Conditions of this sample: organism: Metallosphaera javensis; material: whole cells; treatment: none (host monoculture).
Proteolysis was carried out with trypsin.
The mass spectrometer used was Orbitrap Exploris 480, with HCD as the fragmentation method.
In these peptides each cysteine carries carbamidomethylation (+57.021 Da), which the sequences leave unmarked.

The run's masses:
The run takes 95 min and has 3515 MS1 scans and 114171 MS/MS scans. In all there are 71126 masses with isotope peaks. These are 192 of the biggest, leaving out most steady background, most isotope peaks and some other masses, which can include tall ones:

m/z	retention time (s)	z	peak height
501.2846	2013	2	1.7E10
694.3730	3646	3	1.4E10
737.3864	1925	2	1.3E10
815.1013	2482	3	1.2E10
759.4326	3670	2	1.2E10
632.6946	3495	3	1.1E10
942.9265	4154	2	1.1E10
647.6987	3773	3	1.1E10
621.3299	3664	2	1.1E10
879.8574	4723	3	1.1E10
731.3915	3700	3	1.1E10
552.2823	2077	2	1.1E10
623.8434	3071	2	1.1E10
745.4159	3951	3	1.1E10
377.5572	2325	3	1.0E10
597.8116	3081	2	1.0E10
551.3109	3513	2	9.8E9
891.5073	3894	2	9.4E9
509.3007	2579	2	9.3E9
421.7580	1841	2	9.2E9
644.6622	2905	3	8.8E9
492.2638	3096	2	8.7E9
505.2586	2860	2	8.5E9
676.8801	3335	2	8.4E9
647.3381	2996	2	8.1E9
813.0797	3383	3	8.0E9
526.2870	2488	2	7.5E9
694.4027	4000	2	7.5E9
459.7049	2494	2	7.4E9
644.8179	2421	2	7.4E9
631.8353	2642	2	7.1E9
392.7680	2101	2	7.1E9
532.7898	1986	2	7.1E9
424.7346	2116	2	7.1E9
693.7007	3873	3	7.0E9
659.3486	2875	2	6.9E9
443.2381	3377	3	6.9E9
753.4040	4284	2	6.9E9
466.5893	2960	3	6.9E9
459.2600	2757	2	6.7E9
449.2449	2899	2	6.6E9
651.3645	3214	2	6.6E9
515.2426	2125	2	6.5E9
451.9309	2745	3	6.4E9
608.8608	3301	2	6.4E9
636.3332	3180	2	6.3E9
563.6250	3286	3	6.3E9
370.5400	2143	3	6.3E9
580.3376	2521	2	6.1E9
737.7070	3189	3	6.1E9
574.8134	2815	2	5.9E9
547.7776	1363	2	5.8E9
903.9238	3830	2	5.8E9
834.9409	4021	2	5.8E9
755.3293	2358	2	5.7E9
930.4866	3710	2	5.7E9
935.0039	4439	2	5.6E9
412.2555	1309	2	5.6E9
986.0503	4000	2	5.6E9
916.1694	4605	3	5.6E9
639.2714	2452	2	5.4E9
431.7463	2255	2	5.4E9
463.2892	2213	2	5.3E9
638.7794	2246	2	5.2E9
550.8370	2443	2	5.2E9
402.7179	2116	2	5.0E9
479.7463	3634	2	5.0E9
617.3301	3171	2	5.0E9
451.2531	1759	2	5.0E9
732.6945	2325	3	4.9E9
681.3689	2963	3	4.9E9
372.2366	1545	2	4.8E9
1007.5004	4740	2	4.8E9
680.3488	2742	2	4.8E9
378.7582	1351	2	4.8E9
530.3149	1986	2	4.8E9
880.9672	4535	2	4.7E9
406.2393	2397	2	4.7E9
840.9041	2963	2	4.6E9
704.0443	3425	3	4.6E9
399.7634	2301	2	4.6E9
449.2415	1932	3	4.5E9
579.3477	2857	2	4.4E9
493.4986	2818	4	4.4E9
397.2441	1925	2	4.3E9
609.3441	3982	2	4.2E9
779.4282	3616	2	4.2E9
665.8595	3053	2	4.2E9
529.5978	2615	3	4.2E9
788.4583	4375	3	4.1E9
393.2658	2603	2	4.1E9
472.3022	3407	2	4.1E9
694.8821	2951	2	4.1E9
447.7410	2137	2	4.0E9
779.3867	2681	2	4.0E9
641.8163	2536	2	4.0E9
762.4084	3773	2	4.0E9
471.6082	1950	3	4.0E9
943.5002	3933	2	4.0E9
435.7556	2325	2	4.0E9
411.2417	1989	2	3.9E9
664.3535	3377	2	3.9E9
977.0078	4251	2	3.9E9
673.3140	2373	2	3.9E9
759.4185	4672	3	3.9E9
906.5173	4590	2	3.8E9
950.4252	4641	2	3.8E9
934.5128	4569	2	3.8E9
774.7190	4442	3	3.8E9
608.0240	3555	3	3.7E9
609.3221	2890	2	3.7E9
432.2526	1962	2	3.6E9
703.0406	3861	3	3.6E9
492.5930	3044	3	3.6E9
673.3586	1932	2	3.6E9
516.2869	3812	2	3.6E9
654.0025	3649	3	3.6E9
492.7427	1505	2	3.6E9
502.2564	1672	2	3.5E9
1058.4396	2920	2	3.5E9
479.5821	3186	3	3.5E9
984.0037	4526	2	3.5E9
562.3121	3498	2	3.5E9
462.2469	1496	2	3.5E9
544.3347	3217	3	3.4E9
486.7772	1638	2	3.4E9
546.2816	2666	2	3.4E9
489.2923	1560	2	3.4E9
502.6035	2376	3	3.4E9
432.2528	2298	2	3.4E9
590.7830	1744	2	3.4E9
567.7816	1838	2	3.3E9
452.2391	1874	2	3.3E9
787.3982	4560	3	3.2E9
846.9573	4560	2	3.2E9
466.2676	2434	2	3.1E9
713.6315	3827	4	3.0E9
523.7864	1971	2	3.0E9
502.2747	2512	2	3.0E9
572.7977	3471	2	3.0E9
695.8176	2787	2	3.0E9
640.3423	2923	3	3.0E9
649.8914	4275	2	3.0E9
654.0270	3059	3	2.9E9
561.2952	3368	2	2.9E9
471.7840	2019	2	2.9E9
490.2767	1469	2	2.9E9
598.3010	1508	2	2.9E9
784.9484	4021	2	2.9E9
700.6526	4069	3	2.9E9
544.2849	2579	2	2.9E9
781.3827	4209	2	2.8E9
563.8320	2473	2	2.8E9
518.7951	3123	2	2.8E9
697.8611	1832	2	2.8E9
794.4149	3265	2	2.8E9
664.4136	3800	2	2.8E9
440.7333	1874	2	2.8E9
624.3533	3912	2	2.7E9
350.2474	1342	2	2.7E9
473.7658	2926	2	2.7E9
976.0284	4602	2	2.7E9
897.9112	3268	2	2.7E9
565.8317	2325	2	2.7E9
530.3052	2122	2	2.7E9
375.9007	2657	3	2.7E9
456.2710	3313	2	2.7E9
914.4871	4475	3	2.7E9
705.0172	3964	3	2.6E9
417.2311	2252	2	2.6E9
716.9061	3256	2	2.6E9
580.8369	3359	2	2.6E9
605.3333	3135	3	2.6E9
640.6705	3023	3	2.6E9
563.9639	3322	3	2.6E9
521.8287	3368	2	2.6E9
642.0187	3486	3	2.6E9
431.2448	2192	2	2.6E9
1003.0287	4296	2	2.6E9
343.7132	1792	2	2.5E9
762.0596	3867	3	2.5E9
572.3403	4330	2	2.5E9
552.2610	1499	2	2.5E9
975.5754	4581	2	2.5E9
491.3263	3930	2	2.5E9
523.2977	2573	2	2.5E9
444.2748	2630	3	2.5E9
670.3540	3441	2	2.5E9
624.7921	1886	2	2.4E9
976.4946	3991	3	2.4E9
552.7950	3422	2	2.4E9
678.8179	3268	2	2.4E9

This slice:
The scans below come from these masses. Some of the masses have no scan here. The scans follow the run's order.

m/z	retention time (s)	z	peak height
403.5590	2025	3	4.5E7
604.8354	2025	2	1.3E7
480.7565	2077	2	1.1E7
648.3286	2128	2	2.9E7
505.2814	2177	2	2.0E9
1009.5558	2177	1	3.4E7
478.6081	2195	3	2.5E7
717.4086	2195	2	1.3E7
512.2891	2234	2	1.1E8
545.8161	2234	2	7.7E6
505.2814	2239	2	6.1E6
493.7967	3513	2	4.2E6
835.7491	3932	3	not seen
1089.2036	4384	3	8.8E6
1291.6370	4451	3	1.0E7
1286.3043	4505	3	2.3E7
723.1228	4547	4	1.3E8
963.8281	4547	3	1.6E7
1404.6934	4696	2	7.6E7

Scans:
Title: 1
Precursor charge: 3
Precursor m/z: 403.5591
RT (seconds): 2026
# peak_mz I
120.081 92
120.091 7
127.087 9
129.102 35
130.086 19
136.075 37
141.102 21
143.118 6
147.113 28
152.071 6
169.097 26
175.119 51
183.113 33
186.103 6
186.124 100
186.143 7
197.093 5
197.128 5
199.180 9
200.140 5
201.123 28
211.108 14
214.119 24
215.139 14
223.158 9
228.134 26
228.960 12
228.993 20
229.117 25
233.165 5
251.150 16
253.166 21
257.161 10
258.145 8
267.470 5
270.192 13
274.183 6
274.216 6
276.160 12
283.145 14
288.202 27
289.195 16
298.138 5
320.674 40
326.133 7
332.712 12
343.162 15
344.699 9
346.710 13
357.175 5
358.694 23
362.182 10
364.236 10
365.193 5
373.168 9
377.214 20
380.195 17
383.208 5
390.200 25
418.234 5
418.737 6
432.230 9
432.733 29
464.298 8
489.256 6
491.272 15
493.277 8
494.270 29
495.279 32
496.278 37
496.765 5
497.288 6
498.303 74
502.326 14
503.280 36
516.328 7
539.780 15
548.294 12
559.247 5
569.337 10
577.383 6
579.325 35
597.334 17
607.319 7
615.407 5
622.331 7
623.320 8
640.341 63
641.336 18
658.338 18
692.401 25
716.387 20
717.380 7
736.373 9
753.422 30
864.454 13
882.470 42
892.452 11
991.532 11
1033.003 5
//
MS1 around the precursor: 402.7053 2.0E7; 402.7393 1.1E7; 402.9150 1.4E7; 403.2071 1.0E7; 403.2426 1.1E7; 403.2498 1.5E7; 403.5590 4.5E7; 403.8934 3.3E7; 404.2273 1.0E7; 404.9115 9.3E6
Peptide matches:
1. LNVEIHLNT[+27.9949]K - 90%
Peak assignments: 640.341 [y5]; 882.470 [y7]; 320.674 [y5++]; 503.280 [y4]; 129.102 [y1-H2O]; 753.422 [y6]; 432.733 [y7-H2O++]; 147.113 [y1]; 228.134 [b2]; 390.200 [y3]; 377.214 [y6++]; 130.086 [y1-NH3]; 380.195 [int EIH]; 539.780 [y9-NH3++]; 491.272 [y8++]; 343.162 [int NVE]; 211.108 [b2-NH3]; 864.454 [y7-H2O]; 548.294 [y9++]; 276.160 [y2]; 569.337 [b5]; 362.182 [int EIH-H2O]; 364.236 [int IHL]; 373.168 [y3-NH3]; 344.699 [b6-H2O++]; 493.277 [int EIHL]; 258.145 [y2-H2O]; 623.320 [y5-NH3]; 622.331 [y5-H2O]; 200.140 [a2]; 365.193 [int HLN]; 357.175 [int LNT[+27.9949]]

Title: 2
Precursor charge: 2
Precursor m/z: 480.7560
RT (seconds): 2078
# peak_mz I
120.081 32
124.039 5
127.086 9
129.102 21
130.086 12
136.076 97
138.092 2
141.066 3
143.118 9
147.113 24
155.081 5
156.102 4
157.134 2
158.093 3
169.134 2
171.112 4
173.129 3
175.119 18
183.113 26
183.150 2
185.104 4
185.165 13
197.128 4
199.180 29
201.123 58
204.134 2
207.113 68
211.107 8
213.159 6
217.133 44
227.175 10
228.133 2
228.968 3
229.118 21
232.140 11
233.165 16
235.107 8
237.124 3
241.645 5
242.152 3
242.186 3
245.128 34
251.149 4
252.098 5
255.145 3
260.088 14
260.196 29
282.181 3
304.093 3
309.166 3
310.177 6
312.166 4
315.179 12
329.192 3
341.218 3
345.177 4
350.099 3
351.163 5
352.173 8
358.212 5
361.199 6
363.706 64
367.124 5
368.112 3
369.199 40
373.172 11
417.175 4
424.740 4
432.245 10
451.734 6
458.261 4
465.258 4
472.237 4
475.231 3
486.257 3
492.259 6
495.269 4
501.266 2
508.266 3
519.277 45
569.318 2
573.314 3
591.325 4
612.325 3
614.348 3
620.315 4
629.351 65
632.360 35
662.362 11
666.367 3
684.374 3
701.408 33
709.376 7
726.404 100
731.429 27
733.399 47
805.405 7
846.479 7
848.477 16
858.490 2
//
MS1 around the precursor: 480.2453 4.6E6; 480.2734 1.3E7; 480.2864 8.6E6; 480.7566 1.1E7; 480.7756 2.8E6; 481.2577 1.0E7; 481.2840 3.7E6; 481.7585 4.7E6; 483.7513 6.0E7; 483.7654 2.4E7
Peptide matches:
1. AYPFIHGR - 99%
Peak assignments: 726.404 [y6]; 136.076 [Y immonium]; 207.113 [a2]; 629.351 [y5]; 363.706 [y6++]; 217.133 [int PF-CO]; 369.199 [y3]; 245.128 [int PF]; 120.081 [F immonium]; 175.119 [y1]; 315.179 [y5++]; 232.140 [y2]; 235.107 [b2]; 352.173 [y3-NH3]; 709.376 [y6-NH3]; 358.212 [int PFI]; 241.645 [y4++]; 495.269 [int PFIH]; 465.258 [y4-NH3]; 251.149 [int IH]; 612.325 [y5-NH3]; 158.093 [y1-NH3]

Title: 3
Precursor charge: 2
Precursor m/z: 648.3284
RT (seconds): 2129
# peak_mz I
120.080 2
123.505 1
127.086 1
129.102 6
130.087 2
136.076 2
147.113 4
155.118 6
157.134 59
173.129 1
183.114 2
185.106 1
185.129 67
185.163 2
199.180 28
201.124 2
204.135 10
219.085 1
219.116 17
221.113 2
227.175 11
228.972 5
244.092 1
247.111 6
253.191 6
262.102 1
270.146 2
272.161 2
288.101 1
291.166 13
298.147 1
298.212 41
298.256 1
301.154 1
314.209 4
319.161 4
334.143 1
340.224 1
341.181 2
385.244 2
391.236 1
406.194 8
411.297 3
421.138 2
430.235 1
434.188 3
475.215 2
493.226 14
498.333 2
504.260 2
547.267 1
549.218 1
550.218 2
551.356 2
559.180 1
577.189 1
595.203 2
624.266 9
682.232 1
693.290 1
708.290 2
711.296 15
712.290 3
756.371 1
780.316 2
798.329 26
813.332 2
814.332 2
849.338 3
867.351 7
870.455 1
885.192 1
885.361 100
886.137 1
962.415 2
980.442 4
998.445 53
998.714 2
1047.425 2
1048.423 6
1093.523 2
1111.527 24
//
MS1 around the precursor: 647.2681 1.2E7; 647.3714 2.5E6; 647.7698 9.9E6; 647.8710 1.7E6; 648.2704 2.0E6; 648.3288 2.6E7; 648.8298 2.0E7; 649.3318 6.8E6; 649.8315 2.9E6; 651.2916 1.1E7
Peptide matches:
1. AIIISSSMSDSGK - 99%
Peak assignments: 885.361 [y9]; 185.129 [b2]; 157.134 [a2]; 998.445 [y10]; 298.212 [b3]; 199.180 [int II-CO]; 798.329 [y8]; 1111.527 [y11]; 711.296 [y7]; 493.226 [y5]; 291.166 [y3]; 227.175 [int II]; 204.135 [y2]; 624.266 [y6]; 406.194 [y4]; 867.351 [y9-H2O]; 129.102 [y1-H2O]; 980.442 [y10-H2O]; 314.209 [int IIS]; 147.113 [y1]; 411.297 [b4]; 201.124 [int IS]; 475.215 [y5-H2O]; 1093.523 [y11-H2O]; 183.114 [int IS-H2O]; 780.316 [y8-H2O]; 130.087 [y1-NH3]; 421.138 [int SMSD]; 498.333 [b5]; 693.290 [y7-H2O]; 173.129 [int IS-CO]; 244.092 [int SSS-H2O]; 547.267 [y11-H2O++]; 262.102 [int SSS]

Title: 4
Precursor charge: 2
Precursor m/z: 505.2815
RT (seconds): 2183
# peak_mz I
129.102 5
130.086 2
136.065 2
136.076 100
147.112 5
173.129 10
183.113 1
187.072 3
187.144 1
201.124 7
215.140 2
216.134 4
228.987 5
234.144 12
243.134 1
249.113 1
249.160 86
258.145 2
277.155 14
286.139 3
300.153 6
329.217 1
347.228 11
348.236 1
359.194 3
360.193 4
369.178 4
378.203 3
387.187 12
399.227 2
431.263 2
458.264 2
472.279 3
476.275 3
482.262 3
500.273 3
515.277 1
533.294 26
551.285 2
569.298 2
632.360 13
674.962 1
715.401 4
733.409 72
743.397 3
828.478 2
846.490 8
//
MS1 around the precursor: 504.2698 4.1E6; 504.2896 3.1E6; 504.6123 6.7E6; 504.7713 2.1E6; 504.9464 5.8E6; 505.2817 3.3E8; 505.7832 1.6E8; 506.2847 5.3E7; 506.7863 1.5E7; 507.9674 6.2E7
Peptide matches:
1. YITVGELSK - 99%
Peak assignments: 136.076 [Y immonium]; 249.160 [a2]; 733.409 [y7]; 533.294 [y5]; 277.155 [b2]; 632.360 [y6]; 387.187 [int TVGE]; 234.144 [y2]; 347.228 [y3]; 173.129 [int TV-CO]; 846.490 [y8]; 201.124 [int TV]; 300.153 [int GEL]; 147.112 [y1]; 129.102 [y1-H2O]; 360.193 [b3-H2O]; 216.134 [y2-H2O]; 715.401 [y7-H2O]; 187.072 [int GE]; 378.203 [b3]; 286.139 [int VGE]; 476.275 [y4]; 258.145 [y5-H2O++]; 828.478 [y8-H2O]; 130.086 [y1-NH3]; 458.264 [y4-H2O]; 215.140 [int IT]; 243.134 [int EL]; 515.277 [y5-H2O]; 187.144 [int IT-CO]; 183.113 [int TV-H2O]; 329.217 [y3-H2O]

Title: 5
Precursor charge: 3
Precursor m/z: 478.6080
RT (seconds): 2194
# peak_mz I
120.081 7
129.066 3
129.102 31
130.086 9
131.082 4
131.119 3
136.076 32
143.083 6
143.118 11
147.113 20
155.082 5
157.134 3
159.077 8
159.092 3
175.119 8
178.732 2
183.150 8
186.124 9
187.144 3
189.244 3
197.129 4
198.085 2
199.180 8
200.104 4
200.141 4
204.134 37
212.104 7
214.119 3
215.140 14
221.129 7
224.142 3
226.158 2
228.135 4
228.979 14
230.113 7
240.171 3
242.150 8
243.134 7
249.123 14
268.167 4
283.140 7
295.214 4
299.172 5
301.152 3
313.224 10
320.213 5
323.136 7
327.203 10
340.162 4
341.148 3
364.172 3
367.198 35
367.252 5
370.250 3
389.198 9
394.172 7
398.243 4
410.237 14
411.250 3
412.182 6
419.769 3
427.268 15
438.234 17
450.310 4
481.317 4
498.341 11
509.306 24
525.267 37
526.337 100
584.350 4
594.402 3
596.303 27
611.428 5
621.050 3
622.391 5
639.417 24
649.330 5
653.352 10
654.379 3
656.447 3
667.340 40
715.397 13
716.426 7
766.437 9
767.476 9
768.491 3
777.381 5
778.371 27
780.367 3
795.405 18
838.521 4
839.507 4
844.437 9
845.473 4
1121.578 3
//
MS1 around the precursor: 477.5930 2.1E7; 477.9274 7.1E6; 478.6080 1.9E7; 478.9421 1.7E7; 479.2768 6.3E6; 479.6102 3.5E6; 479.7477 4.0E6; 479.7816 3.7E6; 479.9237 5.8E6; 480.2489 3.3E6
Peptide matches:
1. KAINVLQAASAYGK - 99%
Peak assignments: 526.337 [b5]; 667.340 [y7]; 525.267 [y5]; 204.134 [y2]; 367.198 [y3]; 136.076 [Y immonium]; 129.102 [y1-H2O]; 596.303 [y6]; 778.371 [y8-NH3]; 509.306 [b5-NH3]; 639.417 [b6]; 147.113 [y1]; 795.405 [y8]; 438.234 [y4]; 427.268 [b4]; 410.237 [b4-NH3]; 498.341 [a5]; 327.203 [int INV]; 313.224 [b3]; 653.352 [y13++]; 186.124 [y2-H2O]; 130.086 [y1-NH3]; 767.476 [b7]; 389.198 [y8-H2O++]; 159.077 [int AS]; 242.150 [int LQ]; 212.104 [int AAS-H2O]; 230.113 [int AAS]; 143.083 [int AA]; 622.391 [b6-NH3]; 299.172 [int AIN]; 320.213 [b6++]; 649.330 [y7-H2O]; 611.428 [a6]; 777.381 [y8-H2O]; 398.243 [int AINV]; 838.521 [b8]; 200.141 [b2]; 295.214 [b3-H2O]; 228.135 [int IN]; 131.082 [int AS-CO]; 200.104 [int QA]; 411.250 [b8-NH3++]; 214.119 [int NV]; 301.152 [int AASA]

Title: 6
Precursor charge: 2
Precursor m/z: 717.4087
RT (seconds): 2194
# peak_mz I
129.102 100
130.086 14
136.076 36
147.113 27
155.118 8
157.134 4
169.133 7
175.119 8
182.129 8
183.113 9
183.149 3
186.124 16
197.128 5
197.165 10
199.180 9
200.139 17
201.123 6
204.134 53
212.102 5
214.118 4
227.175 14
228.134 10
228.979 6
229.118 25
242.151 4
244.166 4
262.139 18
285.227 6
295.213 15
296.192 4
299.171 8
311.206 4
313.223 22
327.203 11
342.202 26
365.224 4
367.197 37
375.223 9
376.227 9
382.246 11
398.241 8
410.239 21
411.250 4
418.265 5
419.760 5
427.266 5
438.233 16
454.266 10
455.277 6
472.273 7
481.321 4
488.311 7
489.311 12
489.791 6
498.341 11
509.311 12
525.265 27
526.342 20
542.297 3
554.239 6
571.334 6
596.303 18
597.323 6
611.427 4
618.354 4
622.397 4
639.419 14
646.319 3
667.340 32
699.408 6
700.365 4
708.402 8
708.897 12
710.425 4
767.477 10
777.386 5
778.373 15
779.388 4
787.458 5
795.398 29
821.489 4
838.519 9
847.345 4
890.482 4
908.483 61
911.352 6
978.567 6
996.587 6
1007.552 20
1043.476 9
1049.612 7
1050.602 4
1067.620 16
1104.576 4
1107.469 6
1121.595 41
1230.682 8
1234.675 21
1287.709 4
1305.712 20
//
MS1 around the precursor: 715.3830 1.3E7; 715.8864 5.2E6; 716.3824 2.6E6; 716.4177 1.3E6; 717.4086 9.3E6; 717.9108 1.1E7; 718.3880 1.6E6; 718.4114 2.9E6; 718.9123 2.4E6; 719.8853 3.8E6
Same neutral mass as scan 5, in a different charge state and at about the same time. Shared peaks include that scan's y1, y2, y3, y4, y5, y6, y7 and y8.
Peptide matches:
1. KAINVLQAASAYGK - 99%
Peak assignments: 129.102 [y1-H2O]; 908.483 [y9]; 204.134 [y2]; 1121.595 [y11]; 367.197 [y3]; 136.076 [Y immonium]; 667.340 [y7]; 795.398 [y8]; 147.113 [y1]; 525.265 [y5]; 313.223 [b3]; 1234.675 [y12]; 410.239 [b4-NH3]; 1007.552 [y10]; 1305.712 [y13]; 596.303 [y6]; 200.139 [b2]; 1067.620 [b11]; 438.233 [y4]; 186.124 [y2-H2O]; 295.213 [b3-H2O]; 778.373 [y8-NH3]; 130.086 [y1-NH3]; 639.419 [b6]; 708.897 [precursor-NH3++]; 509.311 [b5-NH3]; 327.203 [int INV]; 767.477 [b7]; 228.134 [int IN]; 183.113 [b2-NH3]; 838.519 [b8]; 299.171 [int AIN]; 708.402 [precursor-H2O++]; 1230.682 [b12]; 182.129 [b2-H2O]; 398.241 [int AINV]; 1049.612 [b11-H2O]; 996.587 [b10]; 285.227 [a3]; 489.791 [b10-H2O++]; 978.567 [b10-H2O]; 455.277 [b9++]; 419.760 [b8++]; 427.266 [b4]; 777.386 [y8-H2O]; 1050.602 [b11-NH3]; 611.427 [a6]; 214.118 [int NV]; 622.397 [b6-NH3]; 411.250 [b8-NH3++]; 821.489 [b8-NH3]; 242.151 [int LQ]; 1104.576 [y11-NH3]; 1287.709 [b13]

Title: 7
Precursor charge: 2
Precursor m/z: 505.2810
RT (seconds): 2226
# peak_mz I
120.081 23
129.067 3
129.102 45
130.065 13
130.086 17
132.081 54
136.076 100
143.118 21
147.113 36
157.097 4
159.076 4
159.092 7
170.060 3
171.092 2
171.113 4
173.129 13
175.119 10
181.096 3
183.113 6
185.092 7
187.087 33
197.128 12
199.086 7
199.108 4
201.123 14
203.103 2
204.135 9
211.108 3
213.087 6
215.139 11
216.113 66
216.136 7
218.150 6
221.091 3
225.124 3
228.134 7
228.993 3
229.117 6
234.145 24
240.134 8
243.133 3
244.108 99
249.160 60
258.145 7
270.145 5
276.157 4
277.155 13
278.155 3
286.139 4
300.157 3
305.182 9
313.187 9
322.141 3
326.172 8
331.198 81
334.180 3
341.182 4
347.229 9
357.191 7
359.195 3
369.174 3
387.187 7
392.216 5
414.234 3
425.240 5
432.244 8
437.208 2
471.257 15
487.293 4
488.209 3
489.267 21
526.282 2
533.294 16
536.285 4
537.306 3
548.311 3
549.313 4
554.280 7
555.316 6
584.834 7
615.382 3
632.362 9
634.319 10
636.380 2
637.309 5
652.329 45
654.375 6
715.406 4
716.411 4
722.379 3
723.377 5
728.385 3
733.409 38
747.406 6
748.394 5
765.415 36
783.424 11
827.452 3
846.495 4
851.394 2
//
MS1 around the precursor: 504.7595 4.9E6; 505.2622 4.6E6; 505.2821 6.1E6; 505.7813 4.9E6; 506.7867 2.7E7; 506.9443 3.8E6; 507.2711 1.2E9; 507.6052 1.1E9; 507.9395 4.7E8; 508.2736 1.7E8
The same precursor as scan 4. Recurring here: scan 4's b2, y1, y2, y3, y5, y6, y7 and y8.
Peptide matches:
1. YITVGELSK - 99%
Peak assignments: 136.076 [Y immonium]; 249.160 [a2]; 129.102 [y1-H2O]; 733.409 [y7]; 147.113 [y1]; 234.145 [y2]; 130.086 [y1-NH3]; 533.294 [y5]; 277.155 [b2]; 347.229 [y3]; 632.362 [y6]; 387.187 [int TVGE]; 258.145 [y5-H2O++]; 216.136 [y2-H2O]; 846.495 [y8]; 715.406 [y7-H2O]; 286.139 [int VGE]; 300.157 [int GEL]

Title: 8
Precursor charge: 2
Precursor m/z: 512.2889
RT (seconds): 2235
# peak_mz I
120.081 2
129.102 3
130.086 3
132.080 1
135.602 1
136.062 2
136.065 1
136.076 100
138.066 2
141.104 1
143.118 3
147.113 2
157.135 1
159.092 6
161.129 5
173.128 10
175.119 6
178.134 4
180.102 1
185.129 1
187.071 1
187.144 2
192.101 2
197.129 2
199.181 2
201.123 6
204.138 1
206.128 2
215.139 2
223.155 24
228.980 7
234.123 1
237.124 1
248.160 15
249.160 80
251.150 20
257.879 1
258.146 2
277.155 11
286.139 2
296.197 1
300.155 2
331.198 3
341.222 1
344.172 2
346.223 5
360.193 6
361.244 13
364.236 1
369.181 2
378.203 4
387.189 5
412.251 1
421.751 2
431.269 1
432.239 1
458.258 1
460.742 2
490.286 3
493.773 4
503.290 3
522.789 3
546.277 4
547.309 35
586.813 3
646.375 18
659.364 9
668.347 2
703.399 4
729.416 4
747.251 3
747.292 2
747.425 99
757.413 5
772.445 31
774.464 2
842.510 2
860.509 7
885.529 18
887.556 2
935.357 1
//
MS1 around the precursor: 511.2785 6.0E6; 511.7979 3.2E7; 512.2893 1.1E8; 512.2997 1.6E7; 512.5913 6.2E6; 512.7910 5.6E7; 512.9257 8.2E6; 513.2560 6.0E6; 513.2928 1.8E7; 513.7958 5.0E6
Peptide matches: unidentified

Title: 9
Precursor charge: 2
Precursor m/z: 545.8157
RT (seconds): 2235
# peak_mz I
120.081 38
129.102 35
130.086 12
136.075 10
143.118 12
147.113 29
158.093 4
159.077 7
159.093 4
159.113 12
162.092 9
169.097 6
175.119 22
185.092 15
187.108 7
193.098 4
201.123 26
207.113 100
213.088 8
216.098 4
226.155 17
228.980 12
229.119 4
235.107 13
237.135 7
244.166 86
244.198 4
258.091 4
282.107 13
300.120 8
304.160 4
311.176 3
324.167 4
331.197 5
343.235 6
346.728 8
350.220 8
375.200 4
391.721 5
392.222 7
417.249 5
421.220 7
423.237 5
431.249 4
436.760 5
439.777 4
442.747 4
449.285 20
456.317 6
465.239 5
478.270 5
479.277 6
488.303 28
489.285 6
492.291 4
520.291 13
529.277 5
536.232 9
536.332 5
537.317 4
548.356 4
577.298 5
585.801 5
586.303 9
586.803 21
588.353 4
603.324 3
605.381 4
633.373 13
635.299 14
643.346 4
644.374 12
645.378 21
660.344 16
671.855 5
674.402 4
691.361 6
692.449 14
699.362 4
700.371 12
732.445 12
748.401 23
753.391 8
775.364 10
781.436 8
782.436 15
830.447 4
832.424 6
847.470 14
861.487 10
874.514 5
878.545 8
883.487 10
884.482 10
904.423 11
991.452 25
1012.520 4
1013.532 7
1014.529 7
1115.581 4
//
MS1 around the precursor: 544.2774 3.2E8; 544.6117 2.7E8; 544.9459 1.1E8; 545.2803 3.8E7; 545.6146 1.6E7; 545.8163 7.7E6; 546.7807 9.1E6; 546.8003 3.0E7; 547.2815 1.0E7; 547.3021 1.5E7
Peptide matches:
1. DPSVHVLVPK - 99%
Peak assignments: 244.166 [y2]; 129.102 [y1-H2O]; 147.113 [y1]; 488.303 [y9++]; 748.401 [b7]; 449.285 [int VHVL]; 226.155 [y2-H2O]; 185.092 [a2]; 847.470 [b8]; 692.449 [y6]; 282.107 [b3-H2O]; 633.373 [int PSVHVL]; 520.291 [int PSVHV]; 130.086 [y1-NH3]; 350.220 [int HVL]; 300.120 [b3]; 213.088 [b2]; 346.728 [y6++]; 878.545 [y8]; 421.220 [int PSVH]; 456.317 [y4]; 343.235 [y3]; 423.237 [int SVHV]; 439.777 [y8++]; 324.167 [int SVH]

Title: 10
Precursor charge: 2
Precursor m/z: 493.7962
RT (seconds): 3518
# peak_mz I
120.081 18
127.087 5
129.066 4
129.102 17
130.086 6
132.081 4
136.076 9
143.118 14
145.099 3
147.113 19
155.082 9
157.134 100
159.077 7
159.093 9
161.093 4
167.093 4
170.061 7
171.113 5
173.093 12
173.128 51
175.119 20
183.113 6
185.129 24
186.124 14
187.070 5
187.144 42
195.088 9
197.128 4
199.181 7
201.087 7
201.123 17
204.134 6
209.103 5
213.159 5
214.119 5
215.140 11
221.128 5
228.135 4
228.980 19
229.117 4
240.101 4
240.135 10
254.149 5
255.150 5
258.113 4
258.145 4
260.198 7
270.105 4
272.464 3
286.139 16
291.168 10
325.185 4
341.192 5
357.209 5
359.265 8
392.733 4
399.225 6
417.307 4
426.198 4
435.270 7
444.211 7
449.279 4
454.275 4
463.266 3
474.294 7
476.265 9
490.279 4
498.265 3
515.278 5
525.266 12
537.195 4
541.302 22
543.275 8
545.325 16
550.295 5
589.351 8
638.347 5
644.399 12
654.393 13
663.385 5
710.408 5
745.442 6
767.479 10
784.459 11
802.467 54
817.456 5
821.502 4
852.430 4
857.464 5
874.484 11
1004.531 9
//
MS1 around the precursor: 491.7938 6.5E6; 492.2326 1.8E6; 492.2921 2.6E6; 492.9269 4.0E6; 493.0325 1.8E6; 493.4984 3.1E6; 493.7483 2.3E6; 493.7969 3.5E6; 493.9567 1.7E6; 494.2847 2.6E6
Peptide matches: unknown
Seems to contain ions of: SIAEGETAHAFGHLDFIR/4 at m/z 493.50, with 175.119 [y1]; 201.123 [b2]; 435.270 [y3]; 550.295 [y4]; 663.385 [y5]; 857.464 [y7]; 1004.531 [y8]

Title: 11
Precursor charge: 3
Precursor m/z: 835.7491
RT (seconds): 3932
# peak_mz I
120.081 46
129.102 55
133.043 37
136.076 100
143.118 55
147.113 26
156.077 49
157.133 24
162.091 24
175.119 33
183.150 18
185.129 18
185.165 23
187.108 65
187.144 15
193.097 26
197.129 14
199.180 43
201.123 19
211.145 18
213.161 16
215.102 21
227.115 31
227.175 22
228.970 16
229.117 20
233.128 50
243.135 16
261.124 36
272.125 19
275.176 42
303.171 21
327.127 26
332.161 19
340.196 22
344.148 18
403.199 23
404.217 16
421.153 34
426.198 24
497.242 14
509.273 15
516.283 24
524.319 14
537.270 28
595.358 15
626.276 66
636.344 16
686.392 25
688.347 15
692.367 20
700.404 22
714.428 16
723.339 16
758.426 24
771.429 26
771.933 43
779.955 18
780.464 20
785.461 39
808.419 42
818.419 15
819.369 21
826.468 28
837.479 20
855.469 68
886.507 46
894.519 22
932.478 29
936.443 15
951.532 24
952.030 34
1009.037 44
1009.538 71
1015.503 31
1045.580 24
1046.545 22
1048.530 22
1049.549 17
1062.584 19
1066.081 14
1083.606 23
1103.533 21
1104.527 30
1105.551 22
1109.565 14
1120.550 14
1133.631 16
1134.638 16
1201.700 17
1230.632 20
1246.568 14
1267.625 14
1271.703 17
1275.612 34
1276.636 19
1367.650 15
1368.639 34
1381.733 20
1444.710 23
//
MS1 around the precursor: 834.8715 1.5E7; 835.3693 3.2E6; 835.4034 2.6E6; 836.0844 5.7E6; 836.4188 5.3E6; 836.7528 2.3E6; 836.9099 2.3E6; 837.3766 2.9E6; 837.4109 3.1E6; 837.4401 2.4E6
Peptide matches:
1. VKVEVMVTPSCPYCPYAALLAH - 99%
Peak assignments: 136.076 [Y immonium]; 855.469 [y8]; 156.077 [y1]; 886.507 [b8]; 785.461 [b7]; 133.043 [C(cam) immonium]; 1275.612 [y11]; 1015.503 [y9]; 227.115 [y2]; 686.392 [b6]; 758.426 [y7]; 340.196 [y3]; 1230.632 [b11]; 211.145 [b2-NH3]; 595.358 [y6]; 524.319 [y5]

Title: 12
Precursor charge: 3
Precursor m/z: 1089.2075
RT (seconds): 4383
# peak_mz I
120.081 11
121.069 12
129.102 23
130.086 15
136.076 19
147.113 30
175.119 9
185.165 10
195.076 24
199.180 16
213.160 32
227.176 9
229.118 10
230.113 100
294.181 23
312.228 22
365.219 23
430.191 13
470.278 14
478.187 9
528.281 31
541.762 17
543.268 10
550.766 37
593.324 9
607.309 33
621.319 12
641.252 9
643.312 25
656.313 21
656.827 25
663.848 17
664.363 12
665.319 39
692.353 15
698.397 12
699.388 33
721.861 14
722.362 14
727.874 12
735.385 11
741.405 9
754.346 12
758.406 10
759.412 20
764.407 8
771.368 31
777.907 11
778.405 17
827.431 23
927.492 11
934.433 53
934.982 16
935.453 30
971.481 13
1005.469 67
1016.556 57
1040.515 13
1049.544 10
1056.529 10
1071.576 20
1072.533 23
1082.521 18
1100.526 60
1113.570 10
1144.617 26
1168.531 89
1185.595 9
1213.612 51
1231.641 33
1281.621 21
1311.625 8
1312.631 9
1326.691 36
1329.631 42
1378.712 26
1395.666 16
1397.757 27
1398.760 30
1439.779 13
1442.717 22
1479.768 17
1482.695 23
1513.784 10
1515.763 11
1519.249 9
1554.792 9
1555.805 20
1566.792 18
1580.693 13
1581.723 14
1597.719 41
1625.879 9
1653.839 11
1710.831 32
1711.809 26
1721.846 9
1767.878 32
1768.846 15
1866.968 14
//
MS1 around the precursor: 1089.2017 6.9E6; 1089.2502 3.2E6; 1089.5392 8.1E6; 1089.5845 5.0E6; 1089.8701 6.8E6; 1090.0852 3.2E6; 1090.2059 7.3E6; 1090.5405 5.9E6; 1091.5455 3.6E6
Peptide matches:
1. QPQFKEINNTEILIDSNLYAYQDYAFK - 99%
Peak assignments: 1168.531 [y9]; 1005.469 [y8]; 934.433 [y7]; 1329.631 [b11]; 1597.719 [y13]; 665.319 [b11++]; 528.281 [y4]; 771.368 [y6]; 147.113 [y1]; 643.312 [y5]; 129.102 [y1-H2O]; 365.219 [y3]; 294.181 [y2]; 1482.695 [y12]; 1442.717 [b12]; 656.313 [b11-H2O++]; 1281.621 [y10]; 1555.805 [b13]; 136.076 [Y immonium]; 1082.521 [b9-NH3]; 778.405 [b13++]; 541.762 [b9-NH3++]; 1395.666 [y11]; 130.086 [y1-NH3]; 722.362 [b12++ 13C]; 721.861 [b12++]; 971.481 [y24+++]; 430.191 [int IDSN]; 1580.693 [y13-NH3]; 754.346 [y6-NH3]; 120.081 [F immonium]; 1049.544 [b18++]; 1312.631 [b11-NH3]; 1311.625 [b11-H2O]

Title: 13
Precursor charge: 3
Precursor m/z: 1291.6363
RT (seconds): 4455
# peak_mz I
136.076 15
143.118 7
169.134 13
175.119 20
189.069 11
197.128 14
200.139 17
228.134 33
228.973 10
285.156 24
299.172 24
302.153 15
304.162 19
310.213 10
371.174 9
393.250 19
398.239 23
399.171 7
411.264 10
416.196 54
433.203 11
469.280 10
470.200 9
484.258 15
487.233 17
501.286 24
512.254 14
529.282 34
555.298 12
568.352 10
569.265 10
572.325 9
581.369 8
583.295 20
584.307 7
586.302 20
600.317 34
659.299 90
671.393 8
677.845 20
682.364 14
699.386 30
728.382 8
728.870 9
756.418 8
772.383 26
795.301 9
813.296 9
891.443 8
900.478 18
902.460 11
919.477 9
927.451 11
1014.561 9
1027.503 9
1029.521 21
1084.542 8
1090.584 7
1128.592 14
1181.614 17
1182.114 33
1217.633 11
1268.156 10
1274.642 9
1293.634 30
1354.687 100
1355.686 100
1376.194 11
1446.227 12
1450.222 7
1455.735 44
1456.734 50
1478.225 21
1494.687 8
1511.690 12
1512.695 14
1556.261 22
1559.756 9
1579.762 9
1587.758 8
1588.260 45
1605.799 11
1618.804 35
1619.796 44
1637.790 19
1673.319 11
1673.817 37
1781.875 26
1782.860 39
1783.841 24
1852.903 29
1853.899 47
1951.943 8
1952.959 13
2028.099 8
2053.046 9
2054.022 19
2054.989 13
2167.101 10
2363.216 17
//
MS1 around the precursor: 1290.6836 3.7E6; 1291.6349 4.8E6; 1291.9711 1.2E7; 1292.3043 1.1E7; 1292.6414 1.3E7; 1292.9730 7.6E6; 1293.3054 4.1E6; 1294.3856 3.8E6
Peptide matches: unknown

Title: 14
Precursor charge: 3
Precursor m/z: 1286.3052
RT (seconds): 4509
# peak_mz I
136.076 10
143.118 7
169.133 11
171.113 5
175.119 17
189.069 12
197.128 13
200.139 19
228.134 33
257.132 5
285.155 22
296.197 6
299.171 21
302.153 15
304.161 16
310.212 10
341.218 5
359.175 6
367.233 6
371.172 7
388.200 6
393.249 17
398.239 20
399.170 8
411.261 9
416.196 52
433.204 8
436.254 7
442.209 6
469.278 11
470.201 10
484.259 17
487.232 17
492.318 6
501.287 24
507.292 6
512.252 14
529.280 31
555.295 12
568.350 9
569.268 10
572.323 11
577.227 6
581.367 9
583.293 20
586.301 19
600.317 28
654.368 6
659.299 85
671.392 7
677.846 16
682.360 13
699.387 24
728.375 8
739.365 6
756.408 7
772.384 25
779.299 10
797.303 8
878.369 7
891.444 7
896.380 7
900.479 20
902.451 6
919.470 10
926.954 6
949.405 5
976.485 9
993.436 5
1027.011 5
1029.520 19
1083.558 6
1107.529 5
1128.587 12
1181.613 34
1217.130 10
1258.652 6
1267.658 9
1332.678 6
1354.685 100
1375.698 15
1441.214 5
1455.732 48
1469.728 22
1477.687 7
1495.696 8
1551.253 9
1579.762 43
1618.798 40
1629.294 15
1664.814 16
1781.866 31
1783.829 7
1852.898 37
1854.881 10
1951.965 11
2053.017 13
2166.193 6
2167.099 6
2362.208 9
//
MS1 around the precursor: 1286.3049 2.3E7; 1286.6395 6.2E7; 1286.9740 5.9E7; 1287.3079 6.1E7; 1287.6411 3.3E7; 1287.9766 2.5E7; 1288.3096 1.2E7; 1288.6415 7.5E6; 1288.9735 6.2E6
Peptide matches: no confident match

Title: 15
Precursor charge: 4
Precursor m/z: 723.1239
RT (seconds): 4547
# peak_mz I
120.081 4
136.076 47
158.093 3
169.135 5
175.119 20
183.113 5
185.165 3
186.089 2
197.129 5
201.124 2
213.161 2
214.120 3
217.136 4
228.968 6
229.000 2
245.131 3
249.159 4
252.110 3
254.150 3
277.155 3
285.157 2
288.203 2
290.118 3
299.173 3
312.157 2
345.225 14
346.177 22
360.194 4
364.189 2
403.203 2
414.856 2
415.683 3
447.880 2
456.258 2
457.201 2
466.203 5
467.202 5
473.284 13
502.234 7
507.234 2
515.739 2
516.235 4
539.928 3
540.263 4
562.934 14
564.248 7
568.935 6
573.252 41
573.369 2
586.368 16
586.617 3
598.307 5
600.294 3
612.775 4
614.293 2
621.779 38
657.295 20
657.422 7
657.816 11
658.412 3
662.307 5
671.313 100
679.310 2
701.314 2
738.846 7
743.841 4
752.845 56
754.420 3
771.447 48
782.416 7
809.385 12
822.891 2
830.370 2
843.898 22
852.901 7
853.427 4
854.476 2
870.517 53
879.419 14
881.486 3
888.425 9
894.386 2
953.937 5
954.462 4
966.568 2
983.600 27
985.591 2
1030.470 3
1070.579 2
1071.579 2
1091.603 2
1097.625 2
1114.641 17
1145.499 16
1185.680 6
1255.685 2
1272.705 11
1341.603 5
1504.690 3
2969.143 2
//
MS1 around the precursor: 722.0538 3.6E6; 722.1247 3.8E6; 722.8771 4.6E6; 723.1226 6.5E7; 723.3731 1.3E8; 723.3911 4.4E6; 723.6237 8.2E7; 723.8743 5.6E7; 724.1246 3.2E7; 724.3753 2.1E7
Peptide matches:
1. GGHGSAPHETIDPVFISAMIVNALQGIR with an M+2 precursor - 90%
Peak assignments: 870.517 [y8]; 771.447 [y7]; 983.600 [y9]; 175.119 [y1]; 1114.641 [y10]; 586.368 [y5]; 345.225 [y3]; 473.284 [y4]; 1272.705 [y12]; 564.248 [b7]; 1185.680 [y11]; 467.202 [b6]; 466.203 [b10++]; 120.081 [F immonium]; 252.110 [b3]; 299.173 [int NAL]; 158.093 [y1-NH3]; 754.420 [y7-NH3]; 290.118 [int SAM]; 415.683 [b9++]; 285.157 [int VNA]; 966.568 [y9-NH3]; 312.157 [int DPV]; 288.203 [y2]; 456.258 [y4-NH3]; 457.201 [b10-H2O++]; 1255.685 [y12-NH3]; 701.314 [b8]; 403.203 [int ISAM]

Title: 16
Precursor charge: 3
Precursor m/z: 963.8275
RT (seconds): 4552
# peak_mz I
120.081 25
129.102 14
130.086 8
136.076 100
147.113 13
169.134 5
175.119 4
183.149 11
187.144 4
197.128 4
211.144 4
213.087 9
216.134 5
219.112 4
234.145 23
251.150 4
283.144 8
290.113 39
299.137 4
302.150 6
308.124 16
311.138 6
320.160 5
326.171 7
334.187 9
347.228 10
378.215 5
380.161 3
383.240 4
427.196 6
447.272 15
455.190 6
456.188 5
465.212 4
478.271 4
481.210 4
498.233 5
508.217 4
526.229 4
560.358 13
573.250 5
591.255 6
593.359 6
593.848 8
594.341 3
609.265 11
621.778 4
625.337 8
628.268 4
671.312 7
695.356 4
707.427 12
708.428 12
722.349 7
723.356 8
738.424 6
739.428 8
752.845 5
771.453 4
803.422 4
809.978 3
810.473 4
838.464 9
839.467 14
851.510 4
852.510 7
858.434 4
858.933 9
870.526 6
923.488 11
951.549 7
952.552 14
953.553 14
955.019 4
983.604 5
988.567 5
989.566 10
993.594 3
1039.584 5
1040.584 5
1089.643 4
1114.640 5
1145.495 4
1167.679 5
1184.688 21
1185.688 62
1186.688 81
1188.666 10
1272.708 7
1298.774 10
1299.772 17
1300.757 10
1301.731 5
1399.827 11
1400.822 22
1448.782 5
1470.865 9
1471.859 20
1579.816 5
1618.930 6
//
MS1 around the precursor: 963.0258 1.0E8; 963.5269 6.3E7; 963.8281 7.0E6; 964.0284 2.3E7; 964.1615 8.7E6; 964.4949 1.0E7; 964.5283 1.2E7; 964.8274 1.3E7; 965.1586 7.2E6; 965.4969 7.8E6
Peptide matches:
1. GGHGSAPHETIDPVFISAMIVNALQGIR with an M+2 precursor - 60%
Peak assignments: 1186.688 [y11 13C]; 1185.688 [y11]; 120.081 [F immonium]; 1272.708 [y12]; 870.526 [y8]; 983.604 [y9]; 1114.640 [y10]; 175.119 [y1]; 771.453 [y7]

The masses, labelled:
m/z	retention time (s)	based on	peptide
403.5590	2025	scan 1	LNVEIHLNT[+27.9949]K
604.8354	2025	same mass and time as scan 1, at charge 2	LNVEIHLNT[+27.9949]K
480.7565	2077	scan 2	AYPFIHGR
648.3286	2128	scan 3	AIIISSSMSDSGK
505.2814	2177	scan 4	YITVGELSK
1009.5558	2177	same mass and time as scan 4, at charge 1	YITVGELSK
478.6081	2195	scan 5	KAINVLQAASAYGK
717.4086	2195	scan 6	KAINVLQAASAYGK
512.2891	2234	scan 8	unknown
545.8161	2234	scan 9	DPSVHVLVPK
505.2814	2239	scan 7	YITVGELSK
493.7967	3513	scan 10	unknown
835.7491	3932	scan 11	VKVEVMVTPSCPYCPYAALLAH
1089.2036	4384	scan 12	QPQFKEINNTEILIDSNLYAYQDYAFK
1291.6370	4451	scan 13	unknown
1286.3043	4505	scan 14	unknown
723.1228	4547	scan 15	GGHGSAPHETIDPVFISAMIVNALQGIR with an M+2 precursor
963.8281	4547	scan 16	GGHGSAPHETIDPVFISAMIVNALQGIR with an M+2 precursor (uncertain)
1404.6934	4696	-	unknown